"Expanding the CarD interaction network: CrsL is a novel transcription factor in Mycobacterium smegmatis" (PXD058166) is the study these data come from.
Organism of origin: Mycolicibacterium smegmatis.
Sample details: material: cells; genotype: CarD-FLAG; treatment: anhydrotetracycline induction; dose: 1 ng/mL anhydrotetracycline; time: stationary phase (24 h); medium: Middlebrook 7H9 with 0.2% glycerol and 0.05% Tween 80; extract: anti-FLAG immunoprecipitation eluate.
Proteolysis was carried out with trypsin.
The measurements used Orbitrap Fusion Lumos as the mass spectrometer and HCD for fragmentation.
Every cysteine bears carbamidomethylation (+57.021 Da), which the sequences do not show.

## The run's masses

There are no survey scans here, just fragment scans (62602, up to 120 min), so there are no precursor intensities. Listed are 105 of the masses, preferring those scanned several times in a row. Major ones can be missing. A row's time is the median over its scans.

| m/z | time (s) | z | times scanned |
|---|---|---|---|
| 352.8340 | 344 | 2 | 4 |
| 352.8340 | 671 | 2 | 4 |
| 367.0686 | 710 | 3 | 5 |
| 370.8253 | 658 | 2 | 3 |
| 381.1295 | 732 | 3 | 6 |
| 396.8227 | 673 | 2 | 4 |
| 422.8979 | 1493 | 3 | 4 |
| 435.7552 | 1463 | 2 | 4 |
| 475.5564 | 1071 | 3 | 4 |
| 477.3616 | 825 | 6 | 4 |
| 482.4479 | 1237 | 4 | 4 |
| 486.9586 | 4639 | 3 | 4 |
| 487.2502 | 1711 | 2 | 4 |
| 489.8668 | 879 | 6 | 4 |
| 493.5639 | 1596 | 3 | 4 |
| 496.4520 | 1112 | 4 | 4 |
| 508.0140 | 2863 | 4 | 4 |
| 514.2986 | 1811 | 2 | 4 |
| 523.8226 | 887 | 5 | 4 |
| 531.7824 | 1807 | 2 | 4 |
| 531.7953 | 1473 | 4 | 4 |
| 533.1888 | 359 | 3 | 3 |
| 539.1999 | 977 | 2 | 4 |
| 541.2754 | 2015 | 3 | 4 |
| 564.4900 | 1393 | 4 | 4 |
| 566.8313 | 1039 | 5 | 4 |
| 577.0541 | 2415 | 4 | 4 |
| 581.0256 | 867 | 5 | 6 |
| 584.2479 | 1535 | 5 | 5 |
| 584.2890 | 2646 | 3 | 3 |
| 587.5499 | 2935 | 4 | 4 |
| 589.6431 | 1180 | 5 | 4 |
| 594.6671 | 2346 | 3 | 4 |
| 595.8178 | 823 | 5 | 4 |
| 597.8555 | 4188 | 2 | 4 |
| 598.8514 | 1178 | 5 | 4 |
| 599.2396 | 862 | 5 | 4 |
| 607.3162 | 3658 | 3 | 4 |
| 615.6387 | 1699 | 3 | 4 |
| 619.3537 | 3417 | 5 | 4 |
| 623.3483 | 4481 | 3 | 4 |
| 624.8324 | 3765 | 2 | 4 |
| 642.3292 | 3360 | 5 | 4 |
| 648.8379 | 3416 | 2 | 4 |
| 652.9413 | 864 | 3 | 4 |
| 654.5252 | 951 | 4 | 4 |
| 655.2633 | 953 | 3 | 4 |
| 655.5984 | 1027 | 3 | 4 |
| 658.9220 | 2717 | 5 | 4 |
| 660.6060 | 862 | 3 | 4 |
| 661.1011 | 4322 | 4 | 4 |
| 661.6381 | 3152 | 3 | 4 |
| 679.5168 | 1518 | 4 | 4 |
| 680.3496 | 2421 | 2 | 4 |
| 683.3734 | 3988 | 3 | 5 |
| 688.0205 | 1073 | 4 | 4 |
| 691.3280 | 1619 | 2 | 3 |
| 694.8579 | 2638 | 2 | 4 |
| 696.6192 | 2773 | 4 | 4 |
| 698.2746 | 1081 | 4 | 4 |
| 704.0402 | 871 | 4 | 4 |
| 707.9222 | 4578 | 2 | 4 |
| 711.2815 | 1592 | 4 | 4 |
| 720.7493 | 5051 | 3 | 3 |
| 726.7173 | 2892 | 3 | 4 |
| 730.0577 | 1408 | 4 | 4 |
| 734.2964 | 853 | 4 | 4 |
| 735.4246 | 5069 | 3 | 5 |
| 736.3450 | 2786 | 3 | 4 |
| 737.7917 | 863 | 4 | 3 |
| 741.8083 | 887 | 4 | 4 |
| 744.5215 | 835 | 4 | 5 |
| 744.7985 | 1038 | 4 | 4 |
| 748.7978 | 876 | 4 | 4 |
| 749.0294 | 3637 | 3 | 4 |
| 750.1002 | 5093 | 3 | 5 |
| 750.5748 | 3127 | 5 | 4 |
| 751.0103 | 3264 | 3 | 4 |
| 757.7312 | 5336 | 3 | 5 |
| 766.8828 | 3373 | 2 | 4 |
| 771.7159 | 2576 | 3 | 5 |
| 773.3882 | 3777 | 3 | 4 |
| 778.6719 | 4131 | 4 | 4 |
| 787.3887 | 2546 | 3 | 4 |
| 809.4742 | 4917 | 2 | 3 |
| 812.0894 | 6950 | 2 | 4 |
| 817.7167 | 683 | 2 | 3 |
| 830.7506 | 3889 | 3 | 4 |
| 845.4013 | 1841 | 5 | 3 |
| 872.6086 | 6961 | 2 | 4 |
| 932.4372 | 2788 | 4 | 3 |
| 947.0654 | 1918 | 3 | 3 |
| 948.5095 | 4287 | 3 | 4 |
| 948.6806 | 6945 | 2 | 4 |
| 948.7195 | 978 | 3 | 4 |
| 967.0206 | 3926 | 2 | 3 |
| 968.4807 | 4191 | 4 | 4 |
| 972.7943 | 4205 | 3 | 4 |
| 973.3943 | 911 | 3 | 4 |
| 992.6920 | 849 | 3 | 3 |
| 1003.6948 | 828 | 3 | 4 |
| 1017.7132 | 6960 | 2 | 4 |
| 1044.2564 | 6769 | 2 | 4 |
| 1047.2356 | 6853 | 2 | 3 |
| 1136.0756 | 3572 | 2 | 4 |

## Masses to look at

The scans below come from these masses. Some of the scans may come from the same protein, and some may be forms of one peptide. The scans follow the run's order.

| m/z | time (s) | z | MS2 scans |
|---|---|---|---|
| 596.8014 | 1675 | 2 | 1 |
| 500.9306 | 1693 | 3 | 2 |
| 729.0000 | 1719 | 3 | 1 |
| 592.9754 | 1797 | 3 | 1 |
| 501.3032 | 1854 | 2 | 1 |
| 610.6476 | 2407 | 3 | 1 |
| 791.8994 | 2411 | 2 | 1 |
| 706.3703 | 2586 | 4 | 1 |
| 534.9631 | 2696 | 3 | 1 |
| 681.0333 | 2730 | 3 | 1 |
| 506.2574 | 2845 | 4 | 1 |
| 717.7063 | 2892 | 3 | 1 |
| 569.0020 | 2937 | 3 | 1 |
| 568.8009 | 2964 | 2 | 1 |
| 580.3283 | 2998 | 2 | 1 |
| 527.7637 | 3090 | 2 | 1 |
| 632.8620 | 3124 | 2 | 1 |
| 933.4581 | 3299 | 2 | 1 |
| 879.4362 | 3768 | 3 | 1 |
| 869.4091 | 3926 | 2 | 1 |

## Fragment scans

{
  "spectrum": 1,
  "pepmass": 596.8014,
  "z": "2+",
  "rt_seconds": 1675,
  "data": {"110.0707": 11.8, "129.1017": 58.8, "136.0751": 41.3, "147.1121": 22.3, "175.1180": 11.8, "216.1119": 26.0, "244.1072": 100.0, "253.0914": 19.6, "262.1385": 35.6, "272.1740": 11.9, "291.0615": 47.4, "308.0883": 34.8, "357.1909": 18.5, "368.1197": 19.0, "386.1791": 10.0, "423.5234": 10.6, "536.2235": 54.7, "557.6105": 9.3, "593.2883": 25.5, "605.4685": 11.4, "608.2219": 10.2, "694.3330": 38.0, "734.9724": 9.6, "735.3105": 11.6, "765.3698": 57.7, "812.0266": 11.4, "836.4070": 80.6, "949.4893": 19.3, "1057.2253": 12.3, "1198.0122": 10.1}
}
Sequence: GWIAATTSTER, 0.99
What each peak is: y1 = 175.1180, a2 = 216.1119, b2 = 244.1072, b3 = 357.1909, y5 = 593.2883, y6 = 694.3330, y7 = 765.3698, y8 = 836.4070, y9 = 949.4893

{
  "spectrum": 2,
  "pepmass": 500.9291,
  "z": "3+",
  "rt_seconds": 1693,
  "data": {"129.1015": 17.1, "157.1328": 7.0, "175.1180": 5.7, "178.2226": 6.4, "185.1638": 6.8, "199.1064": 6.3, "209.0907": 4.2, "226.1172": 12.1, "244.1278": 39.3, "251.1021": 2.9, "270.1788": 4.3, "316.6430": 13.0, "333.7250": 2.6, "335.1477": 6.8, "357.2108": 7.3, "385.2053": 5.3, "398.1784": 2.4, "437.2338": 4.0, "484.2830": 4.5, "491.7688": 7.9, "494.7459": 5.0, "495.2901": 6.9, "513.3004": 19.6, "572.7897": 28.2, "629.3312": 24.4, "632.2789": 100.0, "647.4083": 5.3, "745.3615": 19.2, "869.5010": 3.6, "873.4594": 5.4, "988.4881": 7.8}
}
Sequence: SGVIGVDKLPAECR, 0.90
What each peak is: y1 = 175.1180, b3-H2O = 226.1172, b3 = 244.1278, internal-GVI = 270.1788, y5 2+ = 316.6430, y2 = 335.1477, b4 = 357.2108, internal-IGVD = 385.2053, y7 2+ = 437.2338, y8 2+ = 494.7459, b6-H2O = 495.2901, b6 = 513.3004, y10 2+ = 572.7897, y11 2+ = 629.3312, y5 = 632.2789, y6 = 745.3615, b9 = 869.5010, y7 = 873.4594, y8 = 988.4881

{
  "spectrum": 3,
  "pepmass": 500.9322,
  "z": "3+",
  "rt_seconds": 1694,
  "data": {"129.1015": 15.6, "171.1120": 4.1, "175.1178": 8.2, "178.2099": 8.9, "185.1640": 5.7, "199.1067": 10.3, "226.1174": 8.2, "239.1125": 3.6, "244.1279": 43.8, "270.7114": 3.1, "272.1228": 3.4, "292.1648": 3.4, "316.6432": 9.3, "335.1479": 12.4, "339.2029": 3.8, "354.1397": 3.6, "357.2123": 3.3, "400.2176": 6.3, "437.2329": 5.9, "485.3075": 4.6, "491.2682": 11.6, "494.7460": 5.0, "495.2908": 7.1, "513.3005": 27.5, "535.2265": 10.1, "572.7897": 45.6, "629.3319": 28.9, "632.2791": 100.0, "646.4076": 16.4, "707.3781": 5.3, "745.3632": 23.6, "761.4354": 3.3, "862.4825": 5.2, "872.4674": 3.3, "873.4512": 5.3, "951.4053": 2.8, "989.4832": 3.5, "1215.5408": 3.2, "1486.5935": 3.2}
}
Same precursor as scan 2 and at about the same time. Recurring here: scan 2's y5, y5 2+, y6, y7, y7 2+, y8 2+, y10 2+ and y11 2+.
Sequence: SGVIGVDKLPAECR, 0.99
What each peak is: internal-IG = 171.1120, y1 = 175.1178, b3-H2O = 226.1174, b3 = 244.1279, internal-GVD = 272.1228, y5 2+ = 316.6432, y2 = 335.1479, b4-H2O = 339.2029, b4 = 357.2123, internal-GVDK = 400.2176, y7 2+ = 437.2329, a6 = 485.3075, y8 2+ = 494.7460, b6-H2O = 495.2908, b6 = 513.3005, y4 = 535.2265, y10 2+ = 572.7897, y11 2+ = 629.3319, y5 = 632.2791, y13 2+ = 707.3781, y6 = 745.3632, y7 = 873.4512

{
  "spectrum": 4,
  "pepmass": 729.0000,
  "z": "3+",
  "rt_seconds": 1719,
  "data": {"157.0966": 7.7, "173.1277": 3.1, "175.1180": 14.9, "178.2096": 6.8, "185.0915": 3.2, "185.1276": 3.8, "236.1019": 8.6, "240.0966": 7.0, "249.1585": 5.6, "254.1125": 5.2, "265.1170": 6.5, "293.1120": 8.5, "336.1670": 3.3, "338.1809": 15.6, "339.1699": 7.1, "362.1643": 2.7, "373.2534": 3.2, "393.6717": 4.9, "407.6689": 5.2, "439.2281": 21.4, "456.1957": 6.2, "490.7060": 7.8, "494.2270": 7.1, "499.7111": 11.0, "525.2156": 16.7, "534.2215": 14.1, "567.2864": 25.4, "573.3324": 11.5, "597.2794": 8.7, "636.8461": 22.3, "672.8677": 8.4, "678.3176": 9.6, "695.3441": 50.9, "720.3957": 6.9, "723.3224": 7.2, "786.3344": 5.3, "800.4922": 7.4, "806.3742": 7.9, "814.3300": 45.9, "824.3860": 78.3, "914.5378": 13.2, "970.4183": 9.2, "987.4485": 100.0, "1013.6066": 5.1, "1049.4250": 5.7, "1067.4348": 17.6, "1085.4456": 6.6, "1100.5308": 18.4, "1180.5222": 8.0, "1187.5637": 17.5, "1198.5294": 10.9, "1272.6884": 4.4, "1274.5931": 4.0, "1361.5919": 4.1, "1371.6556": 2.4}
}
Sequence: VCSHLGCPSSLYEQQTYR, 0.99
What each peak is: internal-PS-CO = 157.0966, y1 = 175.1180, internal-PS = 185.0915, internal-TY = 265.1170, internal-YE = 293.1120, y2 = 338.1809, y5-H2O 2+ = 339.1699, b7 2+ = 407.6689, y3 = 439.2281, b8 2+ = 456.1957, b9-H2O 2+ = 490.7060, y7 2+ = 494.2270, b9 2+ = 499.7111, b10-H2O 2+ = 534.2215, y4 = 567.2864, b5 = 597.2794, y5-NH3 = 678.3176, y5 = 695.3441, precursor-NH3 3+ = 723.3224, y13-NH3 2+ = 786.3344, y6-H2O = 806.3742, b7 = 814.3300, y6 = 824.3860, y7-NH3 = 970.4183, y7 = 987.4485, b10-H2O = 1067.4348, b10 = 1085.4456, y8 = 1100.5308, b11-H2O = 1180.5222, y9 = 1187.5637, b11 = 1198.5294, y10 = 1274.5931, b12 = 1361.5919, y11 = 1371.6556
Probably mixed in: LASGDVNKVAEVVR (2+), giving b2 = 185.1276, y3 = 373.2534, y5 = 573.3324, y7 = 800.4922, y8 = 914.5378, y9 = 1013.6066, y12 = 1272.6884

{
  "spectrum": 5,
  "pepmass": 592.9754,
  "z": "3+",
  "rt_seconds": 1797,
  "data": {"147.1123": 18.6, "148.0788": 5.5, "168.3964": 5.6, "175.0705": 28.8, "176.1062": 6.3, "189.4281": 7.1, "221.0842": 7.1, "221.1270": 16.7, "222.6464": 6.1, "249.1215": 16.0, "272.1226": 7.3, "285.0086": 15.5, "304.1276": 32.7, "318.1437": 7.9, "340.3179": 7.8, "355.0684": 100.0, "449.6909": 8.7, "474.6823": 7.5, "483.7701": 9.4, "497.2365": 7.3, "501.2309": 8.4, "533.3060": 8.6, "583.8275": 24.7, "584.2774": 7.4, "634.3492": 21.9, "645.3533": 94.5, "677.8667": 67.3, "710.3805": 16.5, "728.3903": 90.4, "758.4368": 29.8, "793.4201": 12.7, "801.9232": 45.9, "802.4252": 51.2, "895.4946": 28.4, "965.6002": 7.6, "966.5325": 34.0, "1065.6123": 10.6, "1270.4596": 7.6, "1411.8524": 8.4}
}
Sequence: SSFTSTTVAHLPSGASVK, 0.99
What each peak is: y1 = 147.1123, b2 = 175.0705, internal-FT-CO = 221.1270, internal-FT = 249.1215, b3-H2O = 304.1276, y10 2+ = 483.7701, b10-H2O 2+ = 501.2309, y11 2+ = 533.3060, y12 2+ = 583.8275, y13 2+ = 634.3492, y7 = 645.3533, y14 2+ = 677.8667, y15 2+ = 728.3903, y8 = 758.4368, y16 2+ = 801.9232, y16 2+ isotope = 802.4252, y9 = 895.4946, y10 = 966.5325

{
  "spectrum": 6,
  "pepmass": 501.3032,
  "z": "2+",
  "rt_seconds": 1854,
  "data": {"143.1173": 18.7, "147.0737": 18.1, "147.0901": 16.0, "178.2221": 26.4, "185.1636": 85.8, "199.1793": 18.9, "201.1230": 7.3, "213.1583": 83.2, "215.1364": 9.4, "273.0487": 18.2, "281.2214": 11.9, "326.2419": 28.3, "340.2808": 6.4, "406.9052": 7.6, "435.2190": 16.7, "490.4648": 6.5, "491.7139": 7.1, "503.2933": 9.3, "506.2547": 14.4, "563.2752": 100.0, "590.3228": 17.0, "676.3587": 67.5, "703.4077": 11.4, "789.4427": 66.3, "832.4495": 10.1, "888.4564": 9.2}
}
Sequence: VLLLGASGSGK, 0.99
What each peak is: a2 = 185.1636, b2 = 213.1583, b3 = 326.2419, y5 = 435.2190, y6 = 506.2547, y7 = 563.2752, y8 = 676.3587, y9 = 789.4427

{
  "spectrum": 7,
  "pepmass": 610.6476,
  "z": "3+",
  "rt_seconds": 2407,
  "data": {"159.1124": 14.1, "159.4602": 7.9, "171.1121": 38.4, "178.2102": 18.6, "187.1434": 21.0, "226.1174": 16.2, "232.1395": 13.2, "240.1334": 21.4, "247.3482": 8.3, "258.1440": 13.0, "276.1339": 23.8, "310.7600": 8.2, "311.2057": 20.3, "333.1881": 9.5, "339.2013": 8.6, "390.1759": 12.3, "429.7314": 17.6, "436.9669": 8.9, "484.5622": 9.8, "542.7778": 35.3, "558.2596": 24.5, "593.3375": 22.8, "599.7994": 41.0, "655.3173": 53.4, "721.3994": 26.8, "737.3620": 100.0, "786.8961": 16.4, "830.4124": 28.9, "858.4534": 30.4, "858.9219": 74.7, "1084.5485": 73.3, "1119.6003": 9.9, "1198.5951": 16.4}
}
Sequence: IGSVFQNPEHQFLTGR, 0.99
What each peak is: b2 = 171.1121, y2 = 232.1395, b3-H2O = 240.1334, b3 = 258.1440, internal-FQ = 276.1339, y3 = 333.1881, b4-H2O = 339.2013, internal-FQN = 390.1759, y7 2+ = 429.7314, y9 2+ = 542.7778, y5 = 593.3375, y10 2+ = 599.7994, y11-NH3 2+ = 655.3173, y6 = 721.3994, y12 2+ = 737.3620, y13 2+ = 786.8961, y14 2+ = 830.4124, y7 = 858.4534, y15 2+ = 858.9219, y9 = 1084.5485, y10 = 1198.5951

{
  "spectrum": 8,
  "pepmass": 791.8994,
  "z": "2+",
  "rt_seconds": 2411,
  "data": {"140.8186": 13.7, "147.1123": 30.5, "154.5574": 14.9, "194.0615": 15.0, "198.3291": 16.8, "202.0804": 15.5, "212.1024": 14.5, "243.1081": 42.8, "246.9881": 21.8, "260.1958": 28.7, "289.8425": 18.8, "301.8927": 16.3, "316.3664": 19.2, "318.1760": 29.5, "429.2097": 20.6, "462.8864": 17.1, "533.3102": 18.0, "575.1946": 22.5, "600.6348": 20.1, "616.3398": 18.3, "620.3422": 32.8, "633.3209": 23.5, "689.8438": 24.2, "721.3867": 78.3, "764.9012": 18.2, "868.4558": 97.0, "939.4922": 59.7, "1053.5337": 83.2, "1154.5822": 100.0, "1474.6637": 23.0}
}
Sequence: VSNQTNAFTSCLLK, 0.99
What each peak is: y1 = 147.1123, internal-SN = 202.0804, internal-NQ = 243.1081, y2 = 260.1958, b4 = 429.2097, y4 = 533.3102, y5 = 620.3422, y12-H2O 2+ = 689.8438, y6 = 721.3867, y7 = 868.4558, y8 = 939.4922, y9 = 1053.5337, y10 = 1154.5822

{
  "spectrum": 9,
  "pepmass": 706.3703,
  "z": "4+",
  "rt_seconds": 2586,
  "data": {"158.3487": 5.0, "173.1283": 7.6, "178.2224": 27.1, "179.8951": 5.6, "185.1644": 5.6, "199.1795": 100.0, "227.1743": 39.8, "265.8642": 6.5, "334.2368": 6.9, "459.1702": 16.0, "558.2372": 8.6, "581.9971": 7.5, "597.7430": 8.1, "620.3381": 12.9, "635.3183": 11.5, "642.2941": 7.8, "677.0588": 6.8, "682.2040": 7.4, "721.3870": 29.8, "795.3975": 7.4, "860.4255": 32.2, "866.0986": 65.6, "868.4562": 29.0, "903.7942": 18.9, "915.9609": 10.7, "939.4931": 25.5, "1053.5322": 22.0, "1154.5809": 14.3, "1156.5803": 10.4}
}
Relative to scan 8, the neutral mass is about 1239.67 Da heavier. The peaks in common include that scan's y5, y6, y7, y8, y9 and y10.
Sequence: IIVDDEVKAEKVSNQTNAFTSCLLK, 0.90
What each peak is: a2 = 199.1795, b2 = 227.1743, internal-VDDE = 459.1702, y5 = 620.3381, y6 = 721.3870, y23 3+ = 866.0986, y7 = 868.4562, y24 3+ = 903.7942, y8 = 939.4931, y9 = 1053.5322, y10 = 1154.5809

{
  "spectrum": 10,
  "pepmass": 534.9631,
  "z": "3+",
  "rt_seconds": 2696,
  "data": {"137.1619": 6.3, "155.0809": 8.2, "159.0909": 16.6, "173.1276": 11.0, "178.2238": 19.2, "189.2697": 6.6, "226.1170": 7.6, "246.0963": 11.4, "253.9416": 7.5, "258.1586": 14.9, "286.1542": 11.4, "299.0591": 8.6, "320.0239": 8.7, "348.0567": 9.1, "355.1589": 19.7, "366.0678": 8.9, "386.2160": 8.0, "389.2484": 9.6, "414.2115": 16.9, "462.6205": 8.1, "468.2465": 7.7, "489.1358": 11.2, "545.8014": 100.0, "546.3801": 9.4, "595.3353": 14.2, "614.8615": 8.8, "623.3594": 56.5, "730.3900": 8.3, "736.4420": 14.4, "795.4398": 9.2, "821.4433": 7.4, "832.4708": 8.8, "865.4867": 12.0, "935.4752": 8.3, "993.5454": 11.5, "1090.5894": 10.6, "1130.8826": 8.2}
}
Sequence: AGVWVPGAELPHITR, 0.99
What each peak is: internal-PG = 155.0809, imm. W = 159.0909, internal-PGA = 226.1170, internal-VW-CO = 258.1586, internal-VW = 286.1542, internal-PGAE = 355.1589, a4 = 386.2160, y3 = 389.2484, b4 = 414.2115, internal-PGAEL = 468.2465, y10 2+ = 545.8014, y11 2+ = 595.3353, y5 = 623.3594, y6 = 736.4420, y7 = 865.4867, y9 = 993.5454, y10 = 1090.5894

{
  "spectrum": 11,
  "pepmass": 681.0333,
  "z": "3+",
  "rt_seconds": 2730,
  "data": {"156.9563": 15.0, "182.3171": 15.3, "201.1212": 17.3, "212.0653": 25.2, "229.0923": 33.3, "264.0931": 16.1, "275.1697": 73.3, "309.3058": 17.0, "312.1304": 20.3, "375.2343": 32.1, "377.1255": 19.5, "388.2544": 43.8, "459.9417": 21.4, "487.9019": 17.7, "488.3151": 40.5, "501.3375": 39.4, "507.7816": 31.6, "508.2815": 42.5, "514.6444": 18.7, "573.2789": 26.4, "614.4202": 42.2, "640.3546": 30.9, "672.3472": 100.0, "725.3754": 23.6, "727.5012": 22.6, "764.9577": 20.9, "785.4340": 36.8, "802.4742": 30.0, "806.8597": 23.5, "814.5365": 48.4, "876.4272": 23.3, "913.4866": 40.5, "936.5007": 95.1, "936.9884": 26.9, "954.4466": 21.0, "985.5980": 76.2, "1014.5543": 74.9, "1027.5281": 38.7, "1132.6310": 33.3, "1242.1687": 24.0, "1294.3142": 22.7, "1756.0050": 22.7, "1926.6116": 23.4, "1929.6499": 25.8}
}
Sequence: DRIGMVLQNPDSQVILSR, 0.90
What each peak is: y3 = 375.2343, y4 = 488.3151, y9 2+ = 507.7816, b5 = 573.2789, b6 = 672.3472, b7 = 785.4340, y7 = 802.4742, b8 = 913.4866, y9 = 1014.5543, b9 = 1027.5281

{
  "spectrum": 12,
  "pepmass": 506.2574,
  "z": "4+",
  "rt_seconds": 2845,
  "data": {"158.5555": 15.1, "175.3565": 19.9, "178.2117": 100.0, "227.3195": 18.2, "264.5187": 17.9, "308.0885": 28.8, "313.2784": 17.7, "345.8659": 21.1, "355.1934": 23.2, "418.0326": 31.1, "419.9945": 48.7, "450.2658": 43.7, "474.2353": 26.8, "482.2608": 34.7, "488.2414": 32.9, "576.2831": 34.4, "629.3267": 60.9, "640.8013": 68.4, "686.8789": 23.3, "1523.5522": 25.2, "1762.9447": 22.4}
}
Sequence: RKGQESFNFGELFAYTK, 0.90
What each peak is: b8 2+ = 474.2353, y4 = 482.2608, b10 2+ = 576.2831, y5 = 629.3267, b11 2+ = 640.8013

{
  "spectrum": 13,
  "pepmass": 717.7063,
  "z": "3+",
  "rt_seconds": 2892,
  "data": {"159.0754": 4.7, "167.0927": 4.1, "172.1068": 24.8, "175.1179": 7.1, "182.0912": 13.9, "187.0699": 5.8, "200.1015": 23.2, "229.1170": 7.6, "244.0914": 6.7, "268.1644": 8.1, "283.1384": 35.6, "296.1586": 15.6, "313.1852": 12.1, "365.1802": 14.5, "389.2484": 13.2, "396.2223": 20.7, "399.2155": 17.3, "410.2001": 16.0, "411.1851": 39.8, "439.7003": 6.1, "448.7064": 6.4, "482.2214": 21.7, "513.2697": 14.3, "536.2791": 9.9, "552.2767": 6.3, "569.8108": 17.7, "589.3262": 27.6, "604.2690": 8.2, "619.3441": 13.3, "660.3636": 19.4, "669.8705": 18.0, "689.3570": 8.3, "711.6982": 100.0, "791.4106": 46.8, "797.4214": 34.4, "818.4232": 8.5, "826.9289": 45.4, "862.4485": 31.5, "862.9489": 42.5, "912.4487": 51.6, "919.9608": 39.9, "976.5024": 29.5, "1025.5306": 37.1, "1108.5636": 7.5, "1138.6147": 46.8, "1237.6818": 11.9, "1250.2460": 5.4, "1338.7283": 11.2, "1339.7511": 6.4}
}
Sequence: QALDAADQTVLLDHAAELTR, 0.99
What each peak is: internal-DA-CO = 159.0754, a2 = 172.1068, y1 = 175.1179, b2-H2O = 182.0912, internal-DA = 187.0699, b2 = 200.1015, internal-LD = 229.1170, internal-DQ = 244.0914, b3-NH3 = 296.1586, b3 = 313.1852, y3 = 389.2484, y7 2+ = 399.2155, b4-H2O = 410.2001, b4-NH3 = 411.1851, b5-NH3 = 482.2214, y9 2+ = 513.2697, b6-H2O = 552.2767, y10 2+ = 569.8108, y5 = 589.3262, y11 2+ = 619.3441, y6 = 660.3636, y12 2+ = 669.8705, precursor-H2O 3+ = 711.6982, y14 2+ = 791.4106, y7 = 797.4214, y15-NH3 2+ = 818.4232, y15 2+ = 826.9289, y16 2+ = 862.4485, y16 2+ isotope = 862.9489, y8 = 912.4487, y17 2+ = 919.9608, y18 2+ = 976.5024, y9 = 1025.5306, b11-H2O = 1108.5636, y10 = 1138.6147, y11 = 1237.6818, y12 = 1338.7283

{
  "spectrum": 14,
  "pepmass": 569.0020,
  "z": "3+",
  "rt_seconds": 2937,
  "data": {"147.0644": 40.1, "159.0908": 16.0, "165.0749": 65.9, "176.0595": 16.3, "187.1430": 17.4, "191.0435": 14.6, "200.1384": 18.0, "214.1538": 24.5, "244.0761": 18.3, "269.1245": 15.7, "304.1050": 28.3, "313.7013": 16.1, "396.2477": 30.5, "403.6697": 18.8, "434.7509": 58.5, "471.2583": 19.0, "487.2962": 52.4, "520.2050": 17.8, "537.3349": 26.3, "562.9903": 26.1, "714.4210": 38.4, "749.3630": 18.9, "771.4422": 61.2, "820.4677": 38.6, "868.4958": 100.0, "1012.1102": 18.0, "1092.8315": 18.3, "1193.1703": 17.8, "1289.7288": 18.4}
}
Sequence: QLAKLPWPGNIAQLR, 0.90
What each peak is: imm. W = 159.0908, internal-AK = 200.1384, a2 = 214.1538, internal-PGN = 269.1245, y8 2+ = 434.7509, y4 = 487.2962, b5-NH3 = 537.3349, precursor-H2O 3+ = 562.9903, y6 = 714.4210, y7 = 771.4422, b7-NH3 = 820.4677, y8 = 868.4958, b12 = 1289.7288

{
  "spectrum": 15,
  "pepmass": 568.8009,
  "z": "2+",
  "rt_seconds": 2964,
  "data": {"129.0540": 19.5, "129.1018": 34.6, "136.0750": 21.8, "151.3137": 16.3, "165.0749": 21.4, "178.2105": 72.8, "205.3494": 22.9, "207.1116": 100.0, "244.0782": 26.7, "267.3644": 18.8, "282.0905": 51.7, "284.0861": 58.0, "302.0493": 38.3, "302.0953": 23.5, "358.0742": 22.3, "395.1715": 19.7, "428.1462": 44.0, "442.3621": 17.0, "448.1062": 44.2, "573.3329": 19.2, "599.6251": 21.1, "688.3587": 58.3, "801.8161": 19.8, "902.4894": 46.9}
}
Sequence: SFTLDDLAVR, 0.90
What each peak is: a2 = 207.1116, y5 = 573.3329, y6 = 688.3587, y8 = 902.4894

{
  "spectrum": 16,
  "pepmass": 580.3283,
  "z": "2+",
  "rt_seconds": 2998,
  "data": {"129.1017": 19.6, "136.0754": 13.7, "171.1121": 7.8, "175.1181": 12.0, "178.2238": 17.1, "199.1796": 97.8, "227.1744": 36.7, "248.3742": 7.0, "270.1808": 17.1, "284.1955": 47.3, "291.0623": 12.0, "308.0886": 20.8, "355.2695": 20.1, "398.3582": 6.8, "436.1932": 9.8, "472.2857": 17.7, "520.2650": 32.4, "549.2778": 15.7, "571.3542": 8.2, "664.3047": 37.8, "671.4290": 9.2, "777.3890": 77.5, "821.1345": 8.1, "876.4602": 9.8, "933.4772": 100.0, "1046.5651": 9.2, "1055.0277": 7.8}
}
Sequence: ILGVIDLTCR, 0.99
What each peak is: internal-LG = 171.1121, y1 = 175.1181, a2 = 199.1796, b2 = 227.1744, internal-LGV = 270.1808, b3 = 284.1955, y3 = 436.1932, y4 = 549.2778, y5 = 664.3047, y6 = 777.3890, y7 = 876.4602, y8 = 933.4772, y9 = 1046.5651

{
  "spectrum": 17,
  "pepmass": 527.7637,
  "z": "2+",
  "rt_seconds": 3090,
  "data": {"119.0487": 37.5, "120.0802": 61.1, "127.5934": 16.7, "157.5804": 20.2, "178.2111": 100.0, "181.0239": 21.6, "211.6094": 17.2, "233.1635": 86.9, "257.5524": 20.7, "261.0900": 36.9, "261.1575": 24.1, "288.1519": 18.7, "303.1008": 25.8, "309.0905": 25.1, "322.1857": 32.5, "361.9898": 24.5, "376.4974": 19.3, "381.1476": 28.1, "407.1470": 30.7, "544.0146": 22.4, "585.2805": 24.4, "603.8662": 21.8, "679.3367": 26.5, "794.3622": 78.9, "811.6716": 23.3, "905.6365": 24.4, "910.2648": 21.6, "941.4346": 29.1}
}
Sequence: LFDDLEFR, 0.99
What each peak is: imm. F = 120.0802, a2 = 233.1635, b2 = 261.1575, y2 = 322.1857, y5 = 679.3367, y6 = 794.3622, y7 = 941.4346

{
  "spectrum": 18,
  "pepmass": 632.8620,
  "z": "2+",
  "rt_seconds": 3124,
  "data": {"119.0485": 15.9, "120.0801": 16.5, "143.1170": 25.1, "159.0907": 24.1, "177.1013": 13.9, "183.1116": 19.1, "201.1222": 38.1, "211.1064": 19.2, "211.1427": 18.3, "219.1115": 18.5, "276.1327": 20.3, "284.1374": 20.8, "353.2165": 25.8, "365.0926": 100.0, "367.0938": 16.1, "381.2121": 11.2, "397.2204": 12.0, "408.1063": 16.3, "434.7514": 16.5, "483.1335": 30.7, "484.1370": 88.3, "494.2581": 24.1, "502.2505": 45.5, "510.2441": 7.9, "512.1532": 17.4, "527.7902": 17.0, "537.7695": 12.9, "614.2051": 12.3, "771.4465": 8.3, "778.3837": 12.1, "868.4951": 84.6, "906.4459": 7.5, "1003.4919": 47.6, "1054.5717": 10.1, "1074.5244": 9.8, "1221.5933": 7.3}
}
Compared with scan 14, this peptide measures about 440.27 Da lighter. The peaks in common include scan 14's y7, y8 and y8 2+.
Sequence: LPWPGNIAQLR, 0.90
What each peak is: imm. W = 159.0907, b2 = 211.1427, b3 = 397.2204, y8 2+ = 434.7514, y9 2+ = 527.7902, y7 = 771.4465, y8 = 868.4951, y9 = 1054.5717
Probably mixed in: EVGIGFAFAPQFHPSYK (3+), giving y4 = 494.2581, y6 = 778.3837, y7 = 906.4459, y8 = 1003.4919, y9 = 1074.5244, y10 = 1221.5933

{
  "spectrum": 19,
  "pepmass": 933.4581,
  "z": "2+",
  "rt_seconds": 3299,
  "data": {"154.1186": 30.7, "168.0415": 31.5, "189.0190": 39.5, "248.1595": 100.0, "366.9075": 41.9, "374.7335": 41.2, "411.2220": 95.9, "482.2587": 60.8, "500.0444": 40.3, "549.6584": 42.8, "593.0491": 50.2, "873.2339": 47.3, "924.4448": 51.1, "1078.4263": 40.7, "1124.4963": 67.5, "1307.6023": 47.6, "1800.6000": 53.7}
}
Sequence: KGQESFNFGELFAYTK, 0.90
What each peak is: y2 = 248.1595, y3 = 411.2220, y4 = 482.2587, precursor-H2O 2+ = 924.4448, b10 = 1124.4963

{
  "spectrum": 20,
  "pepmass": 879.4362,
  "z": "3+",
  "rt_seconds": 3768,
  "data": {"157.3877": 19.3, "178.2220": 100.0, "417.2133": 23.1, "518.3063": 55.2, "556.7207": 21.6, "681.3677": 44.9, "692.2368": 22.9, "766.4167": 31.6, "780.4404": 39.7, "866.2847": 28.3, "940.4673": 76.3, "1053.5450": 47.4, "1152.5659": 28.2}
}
Sequence: SHIPAFLAGEEPGNYICVYPFVR, 0.90
What each peak is: y4 = 518.3063, y5 = 681.3677, b7 = 766.4167, y6 = 780.4404, y7 = 940.4673, y8 = 1053.5450, b11 = 1152.5659

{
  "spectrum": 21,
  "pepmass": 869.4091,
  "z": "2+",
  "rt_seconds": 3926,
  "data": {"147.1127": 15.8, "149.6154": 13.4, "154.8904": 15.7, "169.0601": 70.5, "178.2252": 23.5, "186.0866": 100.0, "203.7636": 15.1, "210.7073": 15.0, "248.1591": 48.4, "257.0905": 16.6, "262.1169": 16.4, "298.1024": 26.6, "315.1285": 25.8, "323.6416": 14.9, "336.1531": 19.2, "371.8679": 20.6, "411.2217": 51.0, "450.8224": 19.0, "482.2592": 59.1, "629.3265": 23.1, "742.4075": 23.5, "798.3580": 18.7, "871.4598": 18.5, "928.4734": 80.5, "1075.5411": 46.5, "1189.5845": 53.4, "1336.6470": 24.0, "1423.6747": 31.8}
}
Relative to scan 19, this peptide measures about 128.10 Da lighter. The peaks in common include scan 19's y2, y3 and y4.
Sequence: GQESFNFGELFAYTK, 0.99
What each peak is: y1 = 147.1127, b2-NH3 = 169.0601, b2 = 186.0866, y2 = 248.1591, internal-FN = 262.1169, b3-NH3 = 298.1024, b3 = 315.1285, internal-AYT = 336.1531, y3 = 411.2217, y4 = 482.2592, y5 = 629.3265, y6 = 742.4075, y7 = 871.4598, y8 = 928.4734, y9 = 1075.5411, y10 = 1189.5845, y11 = 1336.6470, y12 = 1423.6747

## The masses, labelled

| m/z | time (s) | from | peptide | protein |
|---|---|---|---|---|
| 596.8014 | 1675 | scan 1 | GWIAATTSTER | mimR |
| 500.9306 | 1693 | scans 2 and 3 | SGVIGVDKLPAECR | mimR |
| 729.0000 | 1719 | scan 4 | VCSHLGCPSSLYEQQTYR | qcrA |
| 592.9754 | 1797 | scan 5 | SSFTSTTVAHLPSGASVK | mimR |
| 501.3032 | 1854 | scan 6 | VLLLGASGSGK | ABC transporter related protein (I7FVL1) |
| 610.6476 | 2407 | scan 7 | IGSVFQNPEHQFLTGR | ABC transporter related protein (I7FVL1) |
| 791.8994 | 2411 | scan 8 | VSNQTNAFTSCLLK | mmpS4 |
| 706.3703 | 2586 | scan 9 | IIVDDEVKAEKVSNQTNAFTSCLLK | mmpS4 |
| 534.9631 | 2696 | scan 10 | AGVWVPGAELPHITR | ABC transporter related protein (I7FVL1) |
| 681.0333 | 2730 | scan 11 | DRIGMVLQNPDSQVILSR | ABC transporter related protein (I7FVL1) |
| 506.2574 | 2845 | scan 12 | RKGQESFNFGELFAYTK | qcrA |
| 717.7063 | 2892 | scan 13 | QALDAADQTVLLDHAAELTR | mimR |
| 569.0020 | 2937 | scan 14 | QLAKLPWPGNIAQLR | mimR |
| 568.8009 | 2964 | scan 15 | SFTLDDLAVR | polA |
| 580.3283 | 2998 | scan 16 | ILGVIDLTCR | mimR |
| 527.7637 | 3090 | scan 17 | LFDDLEFR | polA |
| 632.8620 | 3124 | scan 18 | LPWPGNIAQLR | mimR |
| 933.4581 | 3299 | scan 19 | KGQESFNFGELFAYTK | qcrA |
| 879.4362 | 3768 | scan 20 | SHIPAFLAGEEPGNYICVYPFVR | chdC |
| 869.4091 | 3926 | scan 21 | GQESFNFGELFAYTK | qcrA |

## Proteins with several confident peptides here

- Scans 1, 2, 3, 5, 13, 14, 16 and 18: 7 peptides of Propane 2-monooxygenase operon transcriptional activator MimR (mimR, A0QTU7). These scans cover residues 170-179, 244-281, 427-437, 491-505 and 517-530 of its 583 residues.
- Scans 4, 12, 19 and 21: 4 peptides of Cytochrome bc1 complex Rieske iron-sulfur subunit (qcrA, I7GD61). These scans cover residues 328-362 of its 421 residues.
- Scans 6, 7, 10 and 11: 4 peptides of ABC transporter related protein (MSMEI_6542, I7FVL1). These scans cover residues 40-50, 85-102, 244-258 and 350-365 of its 491 residues.
- Scans 8 and 9: 2 peptides of MmpS4 (mmpS4, Q2YHI9). These scans cover residues 113-137 of its 139 residues.
- Scans 15 and 17: 2 peptides of DNA polymerase I (polA, I7G3P9). These scans cover residues 290-297 and 436-445 of its 908 residues.